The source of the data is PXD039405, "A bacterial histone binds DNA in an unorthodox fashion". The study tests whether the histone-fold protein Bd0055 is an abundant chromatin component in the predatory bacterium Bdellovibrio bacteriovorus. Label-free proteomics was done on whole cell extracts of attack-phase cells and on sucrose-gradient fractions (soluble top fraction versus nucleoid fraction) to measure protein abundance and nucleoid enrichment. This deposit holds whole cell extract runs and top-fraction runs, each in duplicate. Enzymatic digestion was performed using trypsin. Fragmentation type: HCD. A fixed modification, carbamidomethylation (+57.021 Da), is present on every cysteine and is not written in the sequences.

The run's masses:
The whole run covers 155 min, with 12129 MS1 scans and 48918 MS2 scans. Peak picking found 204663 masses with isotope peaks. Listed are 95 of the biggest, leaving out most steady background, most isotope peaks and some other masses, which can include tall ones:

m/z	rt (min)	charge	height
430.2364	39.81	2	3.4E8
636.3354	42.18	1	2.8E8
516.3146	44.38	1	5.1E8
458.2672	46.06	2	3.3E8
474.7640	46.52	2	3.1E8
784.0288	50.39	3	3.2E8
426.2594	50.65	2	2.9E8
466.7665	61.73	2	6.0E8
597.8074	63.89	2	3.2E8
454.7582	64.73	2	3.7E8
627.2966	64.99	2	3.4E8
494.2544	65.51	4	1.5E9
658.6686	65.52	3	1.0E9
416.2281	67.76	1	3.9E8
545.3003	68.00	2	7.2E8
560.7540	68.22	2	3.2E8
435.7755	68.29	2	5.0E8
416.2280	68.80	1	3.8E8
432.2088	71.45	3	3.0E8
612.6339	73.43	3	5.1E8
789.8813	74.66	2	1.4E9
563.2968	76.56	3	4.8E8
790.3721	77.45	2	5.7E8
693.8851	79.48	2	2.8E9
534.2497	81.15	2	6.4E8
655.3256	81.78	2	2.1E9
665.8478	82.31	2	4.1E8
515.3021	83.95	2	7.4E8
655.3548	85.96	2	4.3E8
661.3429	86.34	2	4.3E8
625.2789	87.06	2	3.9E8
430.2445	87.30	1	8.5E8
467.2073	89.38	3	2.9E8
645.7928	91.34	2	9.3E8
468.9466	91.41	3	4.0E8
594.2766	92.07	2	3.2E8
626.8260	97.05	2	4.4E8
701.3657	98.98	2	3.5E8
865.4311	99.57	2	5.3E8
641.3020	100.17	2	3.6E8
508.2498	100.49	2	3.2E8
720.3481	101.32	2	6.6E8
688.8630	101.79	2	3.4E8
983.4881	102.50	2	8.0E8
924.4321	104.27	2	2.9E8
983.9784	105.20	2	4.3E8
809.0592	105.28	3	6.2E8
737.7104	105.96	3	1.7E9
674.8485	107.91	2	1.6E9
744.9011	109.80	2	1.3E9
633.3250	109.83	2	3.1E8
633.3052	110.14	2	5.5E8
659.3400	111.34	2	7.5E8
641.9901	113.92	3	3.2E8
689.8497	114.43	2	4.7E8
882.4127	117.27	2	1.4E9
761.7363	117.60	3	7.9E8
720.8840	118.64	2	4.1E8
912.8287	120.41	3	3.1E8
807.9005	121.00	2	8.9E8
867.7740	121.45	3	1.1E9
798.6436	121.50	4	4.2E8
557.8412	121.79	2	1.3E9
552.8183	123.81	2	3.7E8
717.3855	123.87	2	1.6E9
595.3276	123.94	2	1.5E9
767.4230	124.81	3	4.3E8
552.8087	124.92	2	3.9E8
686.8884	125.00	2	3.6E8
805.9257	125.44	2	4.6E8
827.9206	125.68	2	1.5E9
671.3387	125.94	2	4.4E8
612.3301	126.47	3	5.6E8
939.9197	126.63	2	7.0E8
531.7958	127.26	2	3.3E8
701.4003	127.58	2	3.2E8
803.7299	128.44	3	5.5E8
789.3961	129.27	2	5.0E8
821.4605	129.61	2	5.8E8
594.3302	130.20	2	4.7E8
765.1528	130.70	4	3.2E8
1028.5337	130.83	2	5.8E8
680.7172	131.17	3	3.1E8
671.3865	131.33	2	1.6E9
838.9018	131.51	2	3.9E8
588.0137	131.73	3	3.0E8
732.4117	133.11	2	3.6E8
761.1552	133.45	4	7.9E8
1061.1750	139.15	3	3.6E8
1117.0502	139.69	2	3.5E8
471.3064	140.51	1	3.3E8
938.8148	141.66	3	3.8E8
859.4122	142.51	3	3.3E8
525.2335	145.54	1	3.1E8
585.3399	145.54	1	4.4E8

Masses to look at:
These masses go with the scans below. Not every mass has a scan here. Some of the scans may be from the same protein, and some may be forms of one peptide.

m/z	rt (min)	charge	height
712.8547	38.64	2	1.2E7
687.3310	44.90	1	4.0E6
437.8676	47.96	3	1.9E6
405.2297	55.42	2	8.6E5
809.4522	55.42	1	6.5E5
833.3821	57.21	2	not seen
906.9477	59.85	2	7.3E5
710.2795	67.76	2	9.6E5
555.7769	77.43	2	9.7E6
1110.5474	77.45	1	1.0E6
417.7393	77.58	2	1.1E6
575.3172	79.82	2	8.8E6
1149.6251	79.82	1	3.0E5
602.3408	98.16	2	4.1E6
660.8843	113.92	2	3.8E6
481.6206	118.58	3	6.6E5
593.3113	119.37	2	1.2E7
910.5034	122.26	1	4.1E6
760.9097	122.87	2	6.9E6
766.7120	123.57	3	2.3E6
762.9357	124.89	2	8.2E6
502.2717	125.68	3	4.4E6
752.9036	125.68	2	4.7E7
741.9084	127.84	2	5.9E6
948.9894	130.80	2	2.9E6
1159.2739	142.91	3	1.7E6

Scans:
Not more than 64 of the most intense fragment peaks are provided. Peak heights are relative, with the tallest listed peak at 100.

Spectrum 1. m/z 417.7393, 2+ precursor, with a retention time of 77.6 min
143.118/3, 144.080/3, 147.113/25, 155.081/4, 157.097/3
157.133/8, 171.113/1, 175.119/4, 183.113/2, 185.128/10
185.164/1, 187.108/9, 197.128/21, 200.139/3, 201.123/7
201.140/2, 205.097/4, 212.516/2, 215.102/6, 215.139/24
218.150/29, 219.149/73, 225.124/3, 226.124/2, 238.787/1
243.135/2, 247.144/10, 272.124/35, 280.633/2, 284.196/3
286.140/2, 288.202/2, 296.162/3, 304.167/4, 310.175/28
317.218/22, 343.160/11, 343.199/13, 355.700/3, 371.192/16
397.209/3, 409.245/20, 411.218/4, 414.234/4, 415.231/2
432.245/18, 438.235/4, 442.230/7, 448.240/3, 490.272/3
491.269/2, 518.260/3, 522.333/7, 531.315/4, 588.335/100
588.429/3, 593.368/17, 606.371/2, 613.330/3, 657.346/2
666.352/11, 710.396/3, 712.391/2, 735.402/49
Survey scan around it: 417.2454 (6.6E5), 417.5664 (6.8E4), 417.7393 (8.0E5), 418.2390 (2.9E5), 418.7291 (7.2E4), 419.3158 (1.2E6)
Fragment matches: 147.113 = y(1)+ +K, 218.150 = y(2)+ +A, 317.218 = y(3)+ +V, 432.245 = y(4)+ +D, 531.315 = y(5)+ +V, 588.335 = y(6)+ +G, 735.402 = y(7)+ +F, 247.144 = b(2)+ +VF, 304.167 = b(3)+ +G, 518.260 = b(5)+ +VD, 200.139 = y(2)-H2O+, 201.123 = y(2)-NH3+, 414.234 = y(4)-H2O+, 219.149 = a(2)+, 143.118 = int VA-CO, 157.097 = int GV, 171.113 = int VA, 187.108 = int VD-CO, 205.097 = int FG, 215.102 = int VD, 272.124 = int GVD, 286.140 = int DVA, 371.192 = int GVDV
Sequences that fit: {"VFGVDVAK": "near certain, 99%"}

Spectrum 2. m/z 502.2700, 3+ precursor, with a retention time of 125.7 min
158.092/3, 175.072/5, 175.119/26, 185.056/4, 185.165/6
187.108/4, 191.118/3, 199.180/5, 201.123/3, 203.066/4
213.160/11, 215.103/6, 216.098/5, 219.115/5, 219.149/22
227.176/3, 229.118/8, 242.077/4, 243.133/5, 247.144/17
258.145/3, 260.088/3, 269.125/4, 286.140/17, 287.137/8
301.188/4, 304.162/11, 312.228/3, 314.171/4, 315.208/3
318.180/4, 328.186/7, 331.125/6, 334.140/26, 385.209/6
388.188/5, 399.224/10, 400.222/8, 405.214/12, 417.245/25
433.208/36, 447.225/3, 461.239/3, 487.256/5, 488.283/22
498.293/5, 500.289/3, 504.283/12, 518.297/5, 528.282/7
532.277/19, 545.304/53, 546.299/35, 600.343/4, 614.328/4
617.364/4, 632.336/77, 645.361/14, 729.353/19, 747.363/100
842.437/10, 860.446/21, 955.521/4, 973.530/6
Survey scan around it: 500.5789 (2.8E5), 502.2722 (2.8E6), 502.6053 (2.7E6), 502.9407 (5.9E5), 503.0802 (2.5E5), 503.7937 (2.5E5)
Fragment matches: 175.119 = y(1)+ +R, 304.162 = y(2)+ +E, 417.245 = y(3)+ +L, 488.283 = y(4)+ +A, 545.304 = y(5)+ +G, 632.336 = y(6)+ +S, 747.363 = y(7)+ +D, 860.446 = y(8)+ +I, 973.530 = y(9)+ +L, 247.144 = b(2)+ +VF, 318.180 = b(3)+ +A, 433.208 = b(4)+ +D, 532.277 = b(5)+ +V, 645.361 = b(6)+ +L, 158.092 = y(1)-NH3+, 287.137 = y(2)-NH3+, 400.222 = y(3)-NH3+, 528.282 = y(5)-NH3+, 614.328 = y(6)-H2O+, 729.353 = y(7)-H2O+, 842.437 = y(8)-H2O+, 955.521 = y(9)-H2O+, 219.149 = a(2)+, 405.214 = a(4)+, 504.283 = a(5)+, 617.364 = a(6)+, 175.072 = int DS-CO, 185.056 = int DS-H2O, 185.165 = int VL-CO, 187.108 = int DV-CO, 191.118 = int FA-CO, 199.180 = int LI-CO, 201.123 = int ID-CO, 203.066 = int DS, 213.160 = int VL, 215.103 = int DV, 216.098 = int SGA, 219.115 = int FA, 227.176 = int LI, 229.118 = int ID, 242.077 = int DSG-H2O, 243.133 = int LE, 260.088 = int DSG, 286.140 = int ADV, 314.171 = int ALE, 328.186 = int DVL, 331.125 = int DSGA, 334.140 = int FAD, 399.224 = int ADVL
Sequences that fit: {"VFADVLIDSGALER": "near certain, 99%"}

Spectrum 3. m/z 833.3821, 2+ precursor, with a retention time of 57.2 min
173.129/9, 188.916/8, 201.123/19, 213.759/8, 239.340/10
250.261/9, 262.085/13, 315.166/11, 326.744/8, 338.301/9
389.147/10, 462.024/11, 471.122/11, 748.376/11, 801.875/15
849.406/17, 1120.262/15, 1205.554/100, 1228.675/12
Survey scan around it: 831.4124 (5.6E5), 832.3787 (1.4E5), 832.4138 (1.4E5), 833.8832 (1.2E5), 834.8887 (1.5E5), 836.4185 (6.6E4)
Fragment matches: no ion series assigned
Sequences that fit: unassigned

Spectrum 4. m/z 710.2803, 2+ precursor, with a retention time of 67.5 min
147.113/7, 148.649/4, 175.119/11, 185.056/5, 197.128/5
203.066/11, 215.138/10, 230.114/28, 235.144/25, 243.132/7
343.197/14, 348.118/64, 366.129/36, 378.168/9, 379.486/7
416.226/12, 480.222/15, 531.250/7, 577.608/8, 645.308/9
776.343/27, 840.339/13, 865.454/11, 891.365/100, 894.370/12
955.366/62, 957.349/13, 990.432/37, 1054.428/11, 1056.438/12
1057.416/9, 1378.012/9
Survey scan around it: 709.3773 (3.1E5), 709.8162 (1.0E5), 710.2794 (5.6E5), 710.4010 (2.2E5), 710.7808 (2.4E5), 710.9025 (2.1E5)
Fragment matches: 175.119 = y(1)+ +R, 480.222 = y(4)+ +SM[+15.9949]A, 840.339 = y(7)+ +MND, 955.366 = y(8)+ +D, 1054.428 = y(9)+ +V, 203.066 = b(2)+ +DS, 366.129 = b(3)+ +Y, 416.226 = y(4)-CH4SO+, 531.250 = y(5)-CH4SO+, 891.365 = y(8)-CH4SO+, 990.432 = y(9)-CH4SO+, 185.056 = b(2)-H2O+, 348.118 = b(3)-H2O+, 378.168 = int YVD
Sequences that fit: {"DSYVDMNDSM[+15.9949]AR": "very likely, 95%"}

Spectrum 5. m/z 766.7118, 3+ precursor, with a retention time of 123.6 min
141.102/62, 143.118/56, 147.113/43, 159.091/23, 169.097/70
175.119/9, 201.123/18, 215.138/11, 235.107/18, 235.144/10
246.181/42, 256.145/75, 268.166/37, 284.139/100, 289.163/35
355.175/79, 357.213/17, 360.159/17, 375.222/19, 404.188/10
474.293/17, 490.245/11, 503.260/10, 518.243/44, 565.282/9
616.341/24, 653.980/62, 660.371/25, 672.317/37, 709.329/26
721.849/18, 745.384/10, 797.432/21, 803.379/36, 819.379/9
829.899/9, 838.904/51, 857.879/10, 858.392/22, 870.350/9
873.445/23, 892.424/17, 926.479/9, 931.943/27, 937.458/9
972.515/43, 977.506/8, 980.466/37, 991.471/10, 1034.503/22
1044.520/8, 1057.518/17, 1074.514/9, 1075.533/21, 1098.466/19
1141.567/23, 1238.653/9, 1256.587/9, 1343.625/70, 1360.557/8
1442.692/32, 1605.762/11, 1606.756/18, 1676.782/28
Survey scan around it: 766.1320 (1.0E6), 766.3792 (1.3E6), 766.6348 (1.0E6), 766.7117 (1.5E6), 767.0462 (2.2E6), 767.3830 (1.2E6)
Fragment matches: 147.113 = y(1)+ +K, 246.181 = y(2)+ +V, 375.222 = y(3)+ +E, 474.293 = y(4)+ +V, 660.371 = y(5)+ +W, 797.432 = y(6)+ +H, 926.479 = y(7)+ +E, 1141.567 = y(9)+ +TN, 1256.587 = y(10)+ +D, 1343.625 = y(11)+ +S, 672.317 = y(11)++, 1442.692 = y(12)+ +V, 721.849 = y(12)++, 1605.762 = y(13)+ +Y, 803.379 = y(13)++, 1676.782 = y(14)+ +A, 838.904 = y(14)++, 931.943 = y(15)++ +W, 980.466 = y(16)++ +P, 268.166 = b(3)+ +GIP, 357.213 = y(3)-H2O+, 829.899 = y(14)-H2O++, 143.118 = a(2)+, 141.102 = int PA-CO, 169.097 = int PA, 235.107 = int AY, 256.145 = int PW-CO, 284.139 = int PW, 355.175 = int APW, 518.243 = int PWAY, 159.091 = imm W, 1606.756 = y(13)+ 13C
Sequences that fit: {"GIPAPWAYVSDTNEHWVEVK": "near certain, 99%"}

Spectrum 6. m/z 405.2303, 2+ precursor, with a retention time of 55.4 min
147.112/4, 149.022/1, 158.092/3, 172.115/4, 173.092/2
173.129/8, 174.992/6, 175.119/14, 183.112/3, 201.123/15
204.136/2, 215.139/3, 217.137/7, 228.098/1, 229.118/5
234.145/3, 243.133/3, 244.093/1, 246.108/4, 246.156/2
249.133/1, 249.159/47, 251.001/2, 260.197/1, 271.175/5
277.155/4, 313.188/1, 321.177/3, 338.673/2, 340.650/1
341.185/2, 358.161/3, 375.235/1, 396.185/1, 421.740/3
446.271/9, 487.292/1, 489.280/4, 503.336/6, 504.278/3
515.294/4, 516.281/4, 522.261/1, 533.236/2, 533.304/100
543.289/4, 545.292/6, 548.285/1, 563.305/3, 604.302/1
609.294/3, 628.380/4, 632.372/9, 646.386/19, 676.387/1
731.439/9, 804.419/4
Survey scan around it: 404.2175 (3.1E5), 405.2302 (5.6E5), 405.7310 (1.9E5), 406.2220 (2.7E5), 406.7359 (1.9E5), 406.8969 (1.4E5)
Fragment matches: 175.119 = y(1)+ +R, 446.271 = y(4)+ +GTL, 533.304 = y(5)+ +S, 646.386 = y(6)+ +L, 277.155 = b(2)+ +YL, 522.261 = b(5)+ +SGT, 158.092 = y(1)-NH3+, 271.175 = y(2)-NH3+, 515.294 = y(5)-H2O+, 516.281 = y(5)-NH3+, 628.380 = y(6)-H2O+, 249.159 = a(2)+, 173.129 = int LS-CO, 183.112 = int LS-H2O, 201.123 = int LS, 215.139 = int TL, 228.098 = int SGT-H2O, 246.108 = int SGT
Sequences that fit: {"YLSGTLR": "near certain, 99%"}

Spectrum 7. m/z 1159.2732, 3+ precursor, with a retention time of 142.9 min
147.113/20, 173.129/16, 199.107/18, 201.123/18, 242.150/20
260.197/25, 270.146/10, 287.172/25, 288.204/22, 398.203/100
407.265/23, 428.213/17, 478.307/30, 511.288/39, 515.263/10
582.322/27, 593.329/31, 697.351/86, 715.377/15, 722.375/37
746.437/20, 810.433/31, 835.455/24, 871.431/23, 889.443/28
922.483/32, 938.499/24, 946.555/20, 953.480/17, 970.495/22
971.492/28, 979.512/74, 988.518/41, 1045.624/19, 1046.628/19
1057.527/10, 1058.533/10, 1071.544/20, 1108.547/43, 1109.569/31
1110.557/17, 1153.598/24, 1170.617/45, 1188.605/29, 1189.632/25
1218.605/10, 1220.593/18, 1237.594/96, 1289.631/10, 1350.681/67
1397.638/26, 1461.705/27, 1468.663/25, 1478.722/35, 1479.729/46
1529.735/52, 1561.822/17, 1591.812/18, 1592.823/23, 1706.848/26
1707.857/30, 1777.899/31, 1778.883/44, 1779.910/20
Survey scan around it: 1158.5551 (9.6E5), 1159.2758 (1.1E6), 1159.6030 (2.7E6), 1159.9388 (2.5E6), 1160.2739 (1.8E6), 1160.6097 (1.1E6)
Fragment matches: 147.113 = y(1)+ +K, 260.197 = y(2)+ +L, 407.265 = y(3)+ +F, 478.307 = y(4)+ +A, 593.329 = y(5)+ +D, 722.375 = y(6)+ +E, 835.455 = y(7)+ +L, 922.483 = y(8)+ +S, 979.512 = y(9)+ +G, 1108.547 = y(10)+ +E, 1237.594 = y(11)+ +E, 1350.681 = y(12)+ +I, 1478.722 = y(13)+ +Q, 1591.812 = y(14)+ +I, 1706.848 = y(15)+ +D, 1777.899 = y(16)+ +A, 201.123 = b(2)+ +TV, 889.443 = b(8)+, 988.518 = b(9)+ +V, 1188.605 = b(11)+ +SI, 1461.705 = y(13)-NH3+, 515.263 = b(5)-H2O+, 871.431 = b(8)-H2O+, 970.495 = b(9)-H2O+, 971.492 = b(9)-NH3+, 1057.527 = b(10)-H2O+, 1058.533 = b(10)-NH3+, 1170.617 = b(11)-H2O+, 173.129 = a(2)+, 1153.598 = p-NH3+++, 199.107 = int PT, 242.150 = int QI, 270.146 = int PTA, 398.203 = int PTAQ, 428.213 = int QIAD, 511.288 = int PTAQI, 582.322 = int PTAQIA, 1479.729 = y(13)+ 13C, 1592.823 = y(14)+ 13C, 1707.857 = y(15)+ 13C
Sequences that fit: {"TVGQFLNEVSIPTAQIADIQIEEGSLEDAFLK": "very likely, 90%"}

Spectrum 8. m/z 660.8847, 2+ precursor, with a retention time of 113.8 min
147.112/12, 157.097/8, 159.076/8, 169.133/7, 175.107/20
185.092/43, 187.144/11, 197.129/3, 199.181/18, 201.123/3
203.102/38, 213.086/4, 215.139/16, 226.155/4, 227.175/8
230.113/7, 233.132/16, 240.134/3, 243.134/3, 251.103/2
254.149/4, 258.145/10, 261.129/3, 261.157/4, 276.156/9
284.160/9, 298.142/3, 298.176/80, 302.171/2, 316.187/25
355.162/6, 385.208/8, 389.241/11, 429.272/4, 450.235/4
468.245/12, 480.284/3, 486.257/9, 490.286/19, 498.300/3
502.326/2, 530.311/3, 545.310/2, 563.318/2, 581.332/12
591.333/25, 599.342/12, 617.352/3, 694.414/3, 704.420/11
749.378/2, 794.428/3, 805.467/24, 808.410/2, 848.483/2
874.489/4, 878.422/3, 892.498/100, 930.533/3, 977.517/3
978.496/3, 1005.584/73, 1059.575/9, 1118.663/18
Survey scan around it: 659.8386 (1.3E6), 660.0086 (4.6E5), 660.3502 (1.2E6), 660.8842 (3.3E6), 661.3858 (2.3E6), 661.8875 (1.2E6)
Fragment matches: 147.112 = y(1)+ +K, 276.156 = y(2)+ +E, 389.241 = y(3)+ +L, 490.286 = y(4)+ +T, 591.333 = y(5)+ +T, 704.420 = y(6)+ +I, 805.467 = y(7)+ +T, 892.498 = y(8)+ +S, 1005.584 = y(9)+ +I, 1118.663 = y(10)+ +I, 203.102 = b(2)+ +TT, 316.187 = b(3)+ +I, 429.272 = b(4)+ +I, 617.352 = b(6)+ +ST, 258.145 = y(2)-H2O+, 874.489 = y(8)-H2O+, 185.092 = b(2)-H2O+, 298.176 = b(3)-H2O+, 498.300 = b(5)-H2O+, 599.342 = b(6)-H2O+, 175.107 = a(2)+, 187.144 = int TI-CO, 197.129 = int TI-H2O, 199.181 = int II-CO, 201.123 = int IS, 215.139 = int TI, 227.175 = int II, 243.134 = int LE, 284.160 = int IST-H2O, 302.171 = int IST
Sequences that fit: {"TTIISTITTLEK": "near certain, 99%"}

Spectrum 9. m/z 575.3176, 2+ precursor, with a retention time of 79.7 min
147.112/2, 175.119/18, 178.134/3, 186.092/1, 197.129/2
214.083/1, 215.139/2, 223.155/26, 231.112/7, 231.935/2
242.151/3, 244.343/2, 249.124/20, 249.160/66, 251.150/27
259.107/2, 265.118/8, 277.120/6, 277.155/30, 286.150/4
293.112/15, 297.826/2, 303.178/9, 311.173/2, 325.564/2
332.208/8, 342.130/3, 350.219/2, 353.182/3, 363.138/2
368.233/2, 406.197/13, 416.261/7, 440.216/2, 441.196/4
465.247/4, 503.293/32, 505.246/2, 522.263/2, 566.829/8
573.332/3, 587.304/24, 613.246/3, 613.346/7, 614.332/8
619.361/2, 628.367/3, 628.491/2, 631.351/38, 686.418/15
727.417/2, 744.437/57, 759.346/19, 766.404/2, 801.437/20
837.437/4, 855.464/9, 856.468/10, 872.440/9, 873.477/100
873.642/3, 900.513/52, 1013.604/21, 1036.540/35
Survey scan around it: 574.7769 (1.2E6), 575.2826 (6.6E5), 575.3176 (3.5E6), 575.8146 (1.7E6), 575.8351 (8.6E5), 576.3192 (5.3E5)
Fragment matches: 175.119 = y(1)+ +R, 303.178 = y(2)+ +Q, 416.261 = y(3)+ +I, 503.293 = y(4)+ +S, 631.351 = y(5)+ +Q, 744.437 = y(6)+ +L, 873.477 = y(7)+ +E, 1036.540 = y(8)+ +Y, 277.155 = b(2)+ +IY, 406.197 = b(3)+ +E, 286.150 = y(2)-NH3+, 613.346 = y(5)-H2O+, 855.464 = y(7)-H2O+, 249.160 = a(2)+, 242.151 = int LQ, 265.118 = int YE-CO, 293.112 = int YE
Sequences that fit: {"IYELQSIQR": "near certain, 99%"}
Likely interfering peptide: HLVDLSTPLR (2+, m/z 575.83): 251.150 = b(2)+, 350.219 = b(3)+, 465.247 = b(4)+, 573.332 = y(5)+, 686.418 = y(6)+, 766.404 = b(7)+, 900.513 = y(8)+, 1013.604 = y(9)+

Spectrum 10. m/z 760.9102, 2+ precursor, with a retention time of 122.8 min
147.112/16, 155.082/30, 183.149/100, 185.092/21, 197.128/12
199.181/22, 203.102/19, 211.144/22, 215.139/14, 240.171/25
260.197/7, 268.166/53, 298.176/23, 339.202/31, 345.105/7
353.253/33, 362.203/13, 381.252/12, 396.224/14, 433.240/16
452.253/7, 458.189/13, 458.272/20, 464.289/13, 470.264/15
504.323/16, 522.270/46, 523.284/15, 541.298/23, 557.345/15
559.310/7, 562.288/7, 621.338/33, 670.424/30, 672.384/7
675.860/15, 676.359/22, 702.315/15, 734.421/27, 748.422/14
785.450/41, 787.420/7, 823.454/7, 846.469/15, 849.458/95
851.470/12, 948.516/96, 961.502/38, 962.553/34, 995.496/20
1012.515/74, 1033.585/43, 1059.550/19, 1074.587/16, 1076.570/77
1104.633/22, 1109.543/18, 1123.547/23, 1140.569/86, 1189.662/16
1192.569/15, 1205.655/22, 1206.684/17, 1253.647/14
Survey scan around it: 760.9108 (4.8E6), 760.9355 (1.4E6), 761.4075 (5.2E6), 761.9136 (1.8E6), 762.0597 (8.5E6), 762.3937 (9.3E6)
Fragment matches: 522.270 = y(4)+, 621.338 = y(5)+ +V, 734.421 = y(6)+ +L, 849.458 = y(7)+ +D, 1012.515 = y(8)+ +Y, 1140.569 = y(9)+ +Q, 1253.647 = y(10)+ +I, 675.860 = y(11)++ +P, 268.166 = b(3)+ +LGP, 381.252 = b(4)+ +I, 458.272 = y(4)-CH4SO+, 670.424 = y(6)-CH4SO+, 785.450 = y(7)-CH4SO+, 948.516 = y(8)-CH4SO+, 995.496 = y(8)-NH3+, 1076.570 = y(9)-CH4SO+, 1123.547 = y(9)-NH3+, 1189.662 = y(10)-CH4SO+, 240.171 = a(3)+, 353.253 = a(4)+, 339.202 = int PIQ, 396.224 = int GPIQ, 676.359 = y(11)++ 13C
Sequences that fit: {"LGPIQYDLVSLM[+15.9949]R": "near certain, 99%"}

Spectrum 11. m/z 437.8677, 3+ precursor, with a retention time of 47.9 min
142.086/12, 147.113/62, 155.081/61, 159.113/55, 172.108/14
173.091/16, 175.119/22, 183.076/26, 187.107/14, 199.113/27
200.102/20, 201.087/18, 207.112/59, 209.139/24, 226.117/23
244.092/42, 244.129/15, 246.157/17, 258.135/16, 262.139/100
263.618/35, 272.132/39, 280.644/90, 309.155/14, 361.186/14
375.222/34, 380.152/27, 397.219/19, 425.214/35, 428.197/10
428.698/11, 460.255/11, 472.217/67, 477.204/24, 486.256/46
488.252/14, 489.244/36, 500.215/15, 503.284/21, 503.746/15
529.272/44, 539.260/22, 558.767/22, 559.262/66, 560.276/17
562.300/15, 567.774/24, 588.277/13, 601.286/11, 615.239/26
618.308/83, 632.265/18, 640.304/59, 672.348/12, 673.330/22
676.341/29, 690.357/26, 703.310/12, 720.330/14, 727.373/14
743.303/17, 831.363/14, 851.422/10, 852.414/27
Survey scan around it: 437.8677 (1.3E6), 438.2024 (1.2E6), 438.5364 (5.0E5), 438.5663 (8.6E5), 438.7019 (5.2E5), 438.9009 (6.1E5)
Fragment matches: no ion series assigned
Sequences that fit: no confident match

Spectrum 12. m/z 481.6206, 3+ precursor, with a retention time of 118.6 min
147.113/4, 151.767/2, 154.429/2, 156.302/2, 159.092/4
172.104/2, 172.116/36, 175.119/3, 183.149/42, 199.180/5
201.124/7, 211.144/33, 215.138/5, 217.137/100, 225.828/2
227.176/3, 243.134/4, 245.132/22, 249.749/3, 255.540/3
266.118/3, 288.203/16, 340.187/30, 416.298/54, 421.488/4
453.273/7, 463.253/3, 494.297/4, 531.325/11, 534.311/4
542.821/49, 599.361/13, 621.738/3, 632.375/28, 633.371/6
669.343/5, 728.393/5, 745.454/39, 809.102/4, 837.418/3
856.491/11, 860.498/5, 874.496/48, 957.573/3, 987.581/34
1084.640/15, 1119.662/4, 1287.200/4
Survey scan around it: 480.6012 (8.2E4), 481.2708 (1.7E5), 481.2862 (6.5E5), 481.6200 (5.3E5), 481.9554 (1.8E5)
Fragment matches: 147.113 = y(1)+ +K, 416.298 = y(3)+ +LR, 531.325 = y(4)+ +D, 632.375 = y(5)+ +T, 745.454 = y(6)+ +I, 874.496 = y(7)+ +E, 987.581 = y(8)+ +L, 494.297 = y(8)++, 1084.640 = y(9)+ +P, 542.821 = y(9)++, 599.361 = y(10)++ +L, 245.132 = b(2)+ +MI, 856.491 = y(7)-H2O+, 534.311 = y(9)-NH3++, 217.137 = a(2)+, 183.149 = int LP-CO, 199.180 = int IL-CO, 211.144 = int LP, 215.138 = int IT, 227.176 = int IL, 243.134 = int LE, 340.187 = int PLE, 453.273 = int LPLE, 669.343 = int PLEITD
Sequences that fit: {"MILPLEITDLRK isolated at M+1": "near certain, 99%"}

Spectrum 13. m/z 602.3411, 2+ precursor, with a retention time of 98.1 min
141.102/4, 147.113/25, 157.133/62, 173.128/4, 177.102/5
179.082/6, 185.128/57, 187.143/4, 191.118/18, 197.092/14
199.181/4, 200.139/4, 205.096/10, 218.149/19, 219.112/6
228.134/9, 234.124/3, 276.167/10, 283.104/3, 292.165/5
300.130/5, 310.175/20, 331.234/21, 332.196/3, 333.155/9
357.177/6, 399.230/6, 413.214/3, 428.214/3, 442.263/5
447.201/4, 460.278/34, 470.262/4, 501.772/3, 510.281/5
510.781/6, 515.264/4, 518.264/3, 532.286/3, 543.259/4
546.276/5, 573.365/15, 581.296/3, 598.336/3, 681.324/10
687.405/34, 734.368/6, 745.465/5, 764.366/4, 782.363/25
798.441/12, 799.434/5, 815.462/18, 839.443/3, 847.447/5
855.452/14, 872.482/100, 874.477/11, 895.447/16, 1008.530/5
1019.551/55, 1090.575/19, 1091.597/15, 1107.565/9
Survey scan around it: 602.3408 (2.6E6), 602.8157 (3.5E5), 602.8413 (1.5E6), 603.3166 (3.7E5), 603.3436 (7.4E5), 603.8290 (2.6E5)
Fragment matches: 147.113 = y(1)+ +K, 218.149 = y(2)+ +A, 331.234 = y(3)+ +L, 460.278 = y(4)+ +E, 573.365 = y(5)+ +I, 687.405 = y(6)+ +N, 815.462 = y(7)+ +Q, 872.482 = y(8)+ +G, 1019.551 = y(9)+ +F, 510.281 = y(9)++, 185.128 = b(2)+ +LA, 332.196 = b(3)+ +F, 200.139 = y(2)-H2O+, 442.263 = y(4)-H2O+, 798.441 = y(7)-NH3+, 399.230 = y(7)-H2O++, 501.772 = y(9)-NH3++, 157.133 = a(2)+, 177.102 = int FG-CO, 191.118 = int AF-CO, 205.096 = int FG, 219.112 = int AF, 228.134 = int NI, 300.130 = int GQN, 333.155 = int FGQ, 357.177 = int NIE, 413.214 = int GQNI, 447.201 = int FGQN, 470.262 = int NIEL, 510.781 = y(9)++ 13C
Sequences that fit: {"LAFGQNIELAK": "near certain, 99%"}

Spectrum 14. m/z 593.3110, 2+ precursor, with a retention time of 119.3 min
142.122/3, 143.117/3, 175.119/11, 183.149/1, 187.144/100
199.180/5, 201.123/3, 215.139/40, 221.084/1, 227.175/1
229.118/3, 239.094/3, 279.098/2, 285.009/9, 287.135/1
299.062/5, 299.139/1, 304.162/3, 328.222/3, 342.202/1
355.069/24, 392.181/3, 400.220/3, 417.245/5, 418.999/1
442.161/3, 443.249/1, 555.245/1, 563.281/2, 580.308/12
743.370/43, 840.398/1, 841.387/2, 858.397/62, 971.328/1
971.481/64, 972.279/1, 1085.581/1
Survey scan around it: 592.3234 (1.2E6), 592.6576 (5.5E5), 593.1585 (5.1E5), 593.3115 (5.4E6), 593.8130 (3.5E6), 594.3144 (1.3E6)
Fragment matches: 175.119 = y(1)+ +R, 304.162 = y(2)+ +E, 417.245 = y(3)+ +L, 580.308 = y(4)+ +Y, 743.370 = y(5)+ +Y, 858.397 = y(6)+ +D, 971.481 = y(7)+ +I, 215.139 = b(2)+ +TL, 328.222 = b(3)+ +I, 443.249 = b(4)+ +D, 287.135 = y(2)-NH3+, 400.220 = y(3)-NH3+, 563.281 = y(4)-NH3+, 187.144 = a(2)+, 199.180 = int LI-CO, 201.123 = int ID-CO, 227.175 = int LI, 229.118 = int ID, 279.098 = int DY, 342.202 = int LID, 392.181 = int IDY, 442.161 = int DYY, 555.245 = int IDYY
Sequences that fit: {"TLIDYYLER": "near certain, 99%"}

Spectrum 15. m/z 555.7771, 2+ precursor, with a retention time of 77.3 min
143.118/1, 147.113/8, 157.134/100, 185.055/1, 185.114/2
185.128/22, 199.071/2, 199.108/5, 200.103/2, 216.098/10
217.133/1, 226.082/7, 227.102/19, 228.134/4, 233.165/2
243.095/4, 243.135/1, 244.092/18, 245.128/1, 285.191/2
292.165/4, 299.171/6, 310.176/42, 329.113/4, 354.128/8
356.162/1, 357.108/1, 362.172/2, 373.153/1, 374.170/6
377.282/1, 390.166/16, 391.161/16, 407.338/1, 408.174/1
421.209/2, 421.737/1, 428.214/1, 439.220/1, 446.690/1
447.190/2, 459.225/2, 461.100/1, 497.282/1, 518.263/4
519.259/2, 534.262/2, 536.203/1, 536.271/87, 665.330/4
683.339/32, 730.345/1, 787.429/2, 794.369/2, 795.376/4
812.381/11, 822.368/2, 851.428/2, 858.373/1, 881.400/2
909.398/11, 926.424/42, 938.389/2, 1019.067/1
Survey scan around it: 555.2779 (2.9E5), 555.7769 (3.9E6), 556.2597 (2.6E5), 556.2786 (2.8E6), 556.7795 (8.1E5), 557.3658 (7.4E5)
Fragment matches: 147.113 = y(1)+ +K, 310.176 = y(2)+ +Y, 439.220 = y(3)+ +E, 536.271 = y(4)+ +P, 683.339 = y(5)+ +F, 812.381 = y(6)+ +E, 926.424 = y(7)+ +N, 185.128 = b(2)+ +AI, 299.171 = b(3)+ +N, 428.214 = b(4)+ +E, 292.165 = y(2)-H2O+, 421.209 = y(3)-H2O+, 518.263 = y(4)-H2O+, 665.330 = y(5)-H2O+, 794.369 = y(6)-H2O+, 909.398 = y(7)-NH3+, 157.134 = a(2)+, 199.108 = int PE-CO, 216.098 = int NE-CO, 217.133 = int FP-CO, 226.082 = int NE-H2O, 227.102 = int PE, 228.134 = int IN, 244.092 = int NE, 245.128 = int FP, 356.162 = int EFP-H2O, 373.153 = int NEF-H2O, 374.170 = int EFP, 390.166 = int PEY, 391.161 = int NEF
Sequences that fit: {"AINEFPEYK": "near certain, 99%"}

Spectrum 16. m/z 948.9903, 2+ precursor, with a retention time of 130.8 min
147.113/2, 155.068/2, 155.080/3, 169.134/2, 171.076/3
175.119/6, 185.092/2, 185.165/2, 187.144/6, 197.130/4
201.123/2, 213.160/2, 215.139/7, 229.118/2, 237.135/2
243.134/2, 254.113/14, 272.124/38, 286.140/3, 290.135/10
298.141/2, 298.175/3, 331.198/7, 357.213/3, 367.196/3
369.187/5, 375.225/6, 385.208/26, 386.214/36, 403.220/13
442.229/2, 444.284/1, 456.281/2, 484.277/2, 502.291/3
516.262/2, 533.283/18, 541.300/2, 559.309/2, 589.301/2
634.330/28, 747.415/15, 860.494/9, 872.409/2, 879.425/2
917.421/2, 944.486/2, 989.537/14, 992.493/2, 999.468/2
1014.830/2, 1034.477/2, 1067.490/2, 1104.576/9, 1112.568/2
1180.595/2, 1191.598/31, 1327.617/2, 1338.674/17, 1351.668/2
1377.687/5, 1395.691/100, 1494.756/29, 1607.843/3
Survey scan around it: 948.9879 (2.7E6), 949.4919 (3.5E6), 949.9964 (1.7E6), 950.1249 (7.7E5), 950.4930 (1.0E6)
Fragment matches: 175.119 = y(1)+ +R, 386.214 = y(3)+ +PN, 533.283 = y(4)+ +F, 634.330 = y(5)+ +T, 747.415 = y(6)+ +I, 860.494 = y(7)+ +L, 989.537 = y(8)+ +E, 1104.576 = y(9)+ +D, 1191.598 = y(10)+ +S, 1338.674 = y(11)+ +F, 1395.691 = y(12)+ +G, 1494.756 = y(13)+ +V, 1607.843 = y(14)+ +L, 290.135 = b(3)+ +STT, 403.220 = b(4)+ +L, 502.291 = b(5)+ +V, 559.309 = b(6)+ +G, 369.187 = y(3)-NH3+, 516.262 = y(4)-NH3+, 1377.687 = y(12)-H2O+, 171.076 = b(2)-H2O+, 272.124 = b(3)-H2O+, 385.208 = b(4)-H2O+, 484.277 = b(5)-H2O+, 541.300 = b(6)-H2O+, 375.225 = a(4)+, 185.165 = int LV-CO, 187.144 = int TL-CO, 197.130 = int TL-H2O, 213.160 = int LV, 215.139 = int TL, 243.134 = int EL
Sequences that fit: {"STTLVGFSDELITFPNR": "near certain, 99%"}

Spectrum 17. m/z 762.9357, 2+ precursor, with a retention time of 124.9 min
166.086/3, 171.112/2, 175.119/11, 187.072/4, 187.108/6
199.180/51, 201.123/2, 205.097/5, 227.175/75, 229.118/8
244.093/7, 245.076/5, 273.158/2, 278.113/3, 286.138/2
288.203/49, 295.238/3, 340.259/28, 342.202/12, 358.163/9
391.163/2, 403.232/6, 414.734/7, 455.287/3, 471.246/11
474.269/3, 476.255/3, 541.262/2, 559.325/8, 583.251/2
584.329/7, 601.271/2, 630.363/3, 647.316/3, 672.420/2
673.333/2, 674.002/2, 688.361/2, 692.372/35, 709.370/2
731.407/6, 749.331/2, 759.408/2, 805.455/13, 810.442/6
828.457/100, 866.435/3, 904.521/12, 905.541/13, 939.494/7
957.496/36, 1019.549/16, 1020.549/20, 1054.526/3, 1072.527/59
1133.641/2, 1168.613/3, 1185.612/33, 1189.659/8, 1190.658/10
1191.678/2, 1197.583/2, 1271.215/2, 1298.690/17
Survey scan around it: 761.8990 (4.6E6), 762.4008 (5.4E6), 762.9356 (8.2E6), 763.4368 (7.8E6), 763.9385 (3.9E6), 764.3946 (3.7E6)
Fragment matches: 175.119 = y(1)+ +R, 288.203 = y(2)+ +I, 403.232 = y(3)+ +D, 559.325 = y(5)+ +GV, 630.363 = y(6)+ +A, 731.407 = y(7)+ +T, 828.457 = y(8)+ +P, 414.734 = y(8)++, 957.496 = y(9)+ +E, 1072.527 = y(10)+ +D, 1185.612 = y(11)+ +L, 1298.690 = y(12)+ +L, 227.175 = b(2)+ +LL, 340.259 = b(3)+ +L, 810.442 = y(8)-H2O+, 939.494 = y(9)-H2O+, 1054.526 = y(10)-H2O+, 199.180 = a(2)+, 201.123 = int LD-CO, 229.118 = int LD, 245.076 = int DE, 342.202 = int LLD, 358.163 = int LDE, 455.287 = int LLLD, 471.246 = int LLDE, 541.262 = int PTAGVD
Sequences that fit: {"LLLLDEPTAGVDIR": "near certain, 99%"}

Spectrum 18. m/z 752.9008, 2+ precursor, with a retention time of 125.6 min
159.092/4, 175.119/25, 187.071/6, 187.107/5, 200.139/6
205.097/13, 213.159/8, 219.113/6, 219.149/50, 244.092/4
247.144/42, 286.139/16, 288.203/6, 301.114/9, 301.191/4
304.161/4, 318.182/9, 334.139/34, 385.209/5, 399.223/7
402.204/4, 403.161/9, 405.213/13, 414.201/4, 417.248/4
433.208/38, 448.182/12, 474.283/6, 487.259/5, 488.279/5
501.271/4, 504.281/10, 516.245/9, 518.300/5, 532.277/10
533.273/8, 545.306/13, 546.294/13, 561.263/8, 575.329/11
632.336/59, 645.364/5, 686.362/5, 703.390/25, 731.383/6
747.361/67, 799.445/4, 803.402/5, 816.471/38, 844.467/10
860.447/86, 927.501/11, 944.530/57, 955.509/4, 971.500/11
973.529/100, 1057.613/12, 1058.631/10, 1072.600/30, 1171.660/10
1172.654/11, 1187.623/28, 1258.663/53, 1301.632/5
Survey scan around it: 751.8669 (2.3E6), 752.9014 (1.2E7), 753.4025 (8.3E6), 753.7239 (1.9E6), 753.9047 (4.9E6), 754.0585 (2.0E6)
The same neutral mass as scan 2, at another charge and at about the same time. Shared peaks include scan 2's y(2)+, y(3)+, y(4)+, y(5)+, y(6)+, y(7)+, y(8)+ and y(9)+.
Fragment matches: 175.119 = y(1)+ +R, 304.161 = y(2)+ +E, 417.248 = y(3)+ +L, 488.279 = y(4)+ +A, 545.306 = y(5)+ +G, 632.336 = y(6)+ +S, 747.361 = y(7)+ +D, 860.447 = y(8)+ +I, 973.529 = y(9)+ +L, 1072.600 = y(10)+ +V, 1187.623 = y(11)+ +D, 1258.663 = y(12)+ +A, 247.144 = b(2)+ +VF, 318.182 = b(3)+ +A, 433.208 = b(4)+ +D, 532.277 = b(5)+ +V, 645.364 = b(6)+ +L, 219.149 = a(2)+, 405.213 = a(4)+, 504.281 = a(5)+, 187.071 = int AD, 213.159 = int VL, 219.113 = int FA, 286.139 = int ADV, 334.139 = int FAD, 399.223 = int ADVL
Sequences that fit: {"VFADVLIDSGALER": "near certain, 99%"}
Likely interfering peptide: REQFLGLIGGESPAWEEALR (3+, m/z 753.39): 288.203 = y(2)+, 731.383 = b(6)+, 803.402 = y(6)+, 844.467 = b(7)+, 971.500 = y(8)+

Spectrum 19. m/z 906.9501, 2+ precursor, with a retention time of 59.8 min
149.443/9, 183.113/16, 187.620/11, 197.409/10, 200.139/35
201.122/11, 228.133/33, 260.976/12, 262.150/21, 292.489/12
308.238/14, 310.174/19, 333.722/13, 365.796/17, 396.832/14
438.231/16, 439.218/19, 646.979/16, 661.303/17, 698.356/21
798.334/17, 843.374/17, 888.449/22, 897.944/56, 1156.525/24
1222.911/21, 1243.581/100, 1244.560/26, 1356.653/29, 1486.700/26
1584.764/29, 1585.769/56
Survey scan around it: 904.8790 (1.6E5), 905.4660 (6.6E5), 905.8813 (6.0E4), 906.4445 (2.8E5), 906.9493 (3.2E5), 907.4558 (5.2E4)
Fragment matches: 262.150 = y(2)+ +SR, 698.356 = y(6)+, 1156.525 = y(10)+, 1243.581 = y(11)+ +S, 1356.653 = y(12)+ +L, 1584.764 = y(14)+ +VE, 228.133 = b(2)+ +QV, 310.174 = b(3)-NH3+, 438.231 = b(4)-H2O+, 439.218 = b(4)-NH3+, 200.139 = a(2)+, 897.944 = p-NH3++, 183.113 = int LS-H2O, 201.122 = int LS, 1585.769 = y(14)+ 13C
Sequences that fit: {"QVVELSDTNQGHEISR isolated at M+1": "very likely, 90%"}

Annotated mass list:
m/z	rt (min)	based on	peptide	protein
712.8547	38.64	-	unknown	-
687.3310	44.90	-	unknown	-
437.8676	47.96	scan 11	unknown	-
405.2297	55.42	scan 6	YLSGTLR	Aminoglycoside phosphotransferase domain-containing protein (Q6MRD4)
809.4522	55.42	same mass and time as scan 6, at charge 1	YLSGTLR	Aminoglycoside phosphotransferase domain-containing protein (Q6MRD4)
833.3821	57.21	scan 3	unknown	-
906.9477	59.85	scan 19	QVVELSDTNQGHEISR isolated at M+1	Mechanosensitive ion channel MscS domain-containing protein (Q6MLE8)
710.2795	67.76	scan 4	DSYVDMNDSM[+15.9949]AR	Aminoglycoside phosphotransferase domain-containing protein (Q6MRD4)
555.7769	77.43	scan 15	AINEFPEYK	Aminoglycoside phosphotransferase domain-containing protein (Q6MRD4)
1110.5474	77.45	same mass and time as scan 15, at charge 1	AINEFPEYK	Aminoglycoside phosphotransferase domain-containing protein (Q6MRD4)
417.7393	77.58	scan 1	VFGVDVAK	yadG
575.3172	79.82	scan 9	IYELQSIQR	Aminoglycoside phosphotransferase domain-containing protein (Q6MRD4)
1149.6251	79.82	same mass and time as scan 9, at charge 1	IYELQSIQR	Aminoglycoside phosphotransferase domain-containing protein (Q6MRD4)
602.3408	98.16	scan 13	LAFGQNIELAK	Mechanosensitive ion channel MscS domain-containing protein (Q6MLE8)
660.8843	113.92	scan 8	TTIISTITTLEK	yadG
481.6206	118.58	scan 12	MILPLEITDLRK isolated at M+1	yadG
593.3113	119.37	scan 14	TLIDYYLER	Aminoglycoside phosphotransferase domain-containing protein (Q6MRD4)
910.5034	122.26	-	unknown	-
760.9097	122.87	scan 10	LGPIQYDLVSLM[+15.9949]R	Aminoglycoside phosphotransferase domain-containing protein (Q6MRD4)
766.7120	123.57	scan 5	GIPAPWAYVSDTNEHWVEVK	Mechanosensitive ion channel MscS domain-containing protein (Q6MLE8)
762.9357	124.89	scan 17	LLLLDEPTAGVDIR	yadG
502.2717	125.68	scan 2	VFADVLIDSGALER	Aminoglycoside phosphotransferase domain-containing protein (Q6MRD4)
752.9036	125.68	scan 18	VFADVLIDSGALER	Aminoglycoside phosphotransferase domain-containing protein (Q6MRD4)
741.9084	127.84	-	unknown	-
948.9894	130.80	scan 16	STTLVGFSDELITFPNR	Mechanosensitive ion channel MscS domain-containing protein (Q6MLE8)
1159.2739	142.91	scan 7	TVGQFLNEVSIPTAQIADIQIEEGSLEDAFLK	yadG

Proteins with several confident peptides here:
- Scans 1, 7, 8, 12 and 17: 5 peptides of Putative ATP-binding component of a transport system (yadG, Q6ML88). These scans cover residues 1-12, 46-57, 65-72, 156-169 and 263-294 of its 305 residues.
- Scans 2, 4, 6, 9, 10, 14, 15 and 18: 7 peptides of Aminoglycoside phosphotransferase domain-containing protein (Bd0154, Q6MRD4). These scans cover residues 227-260, 277-285, 308-314 and 319-341 of its 346 residues.
- Scans 5, 13, 16 and 19: 4 peptides of Mechanosensitive ion channel MscS domain-containing protein (Bd2063, Q6MLE8). These scans cover residues 215-231, 256-266, 281-300 and 336-351 of its 351 residues.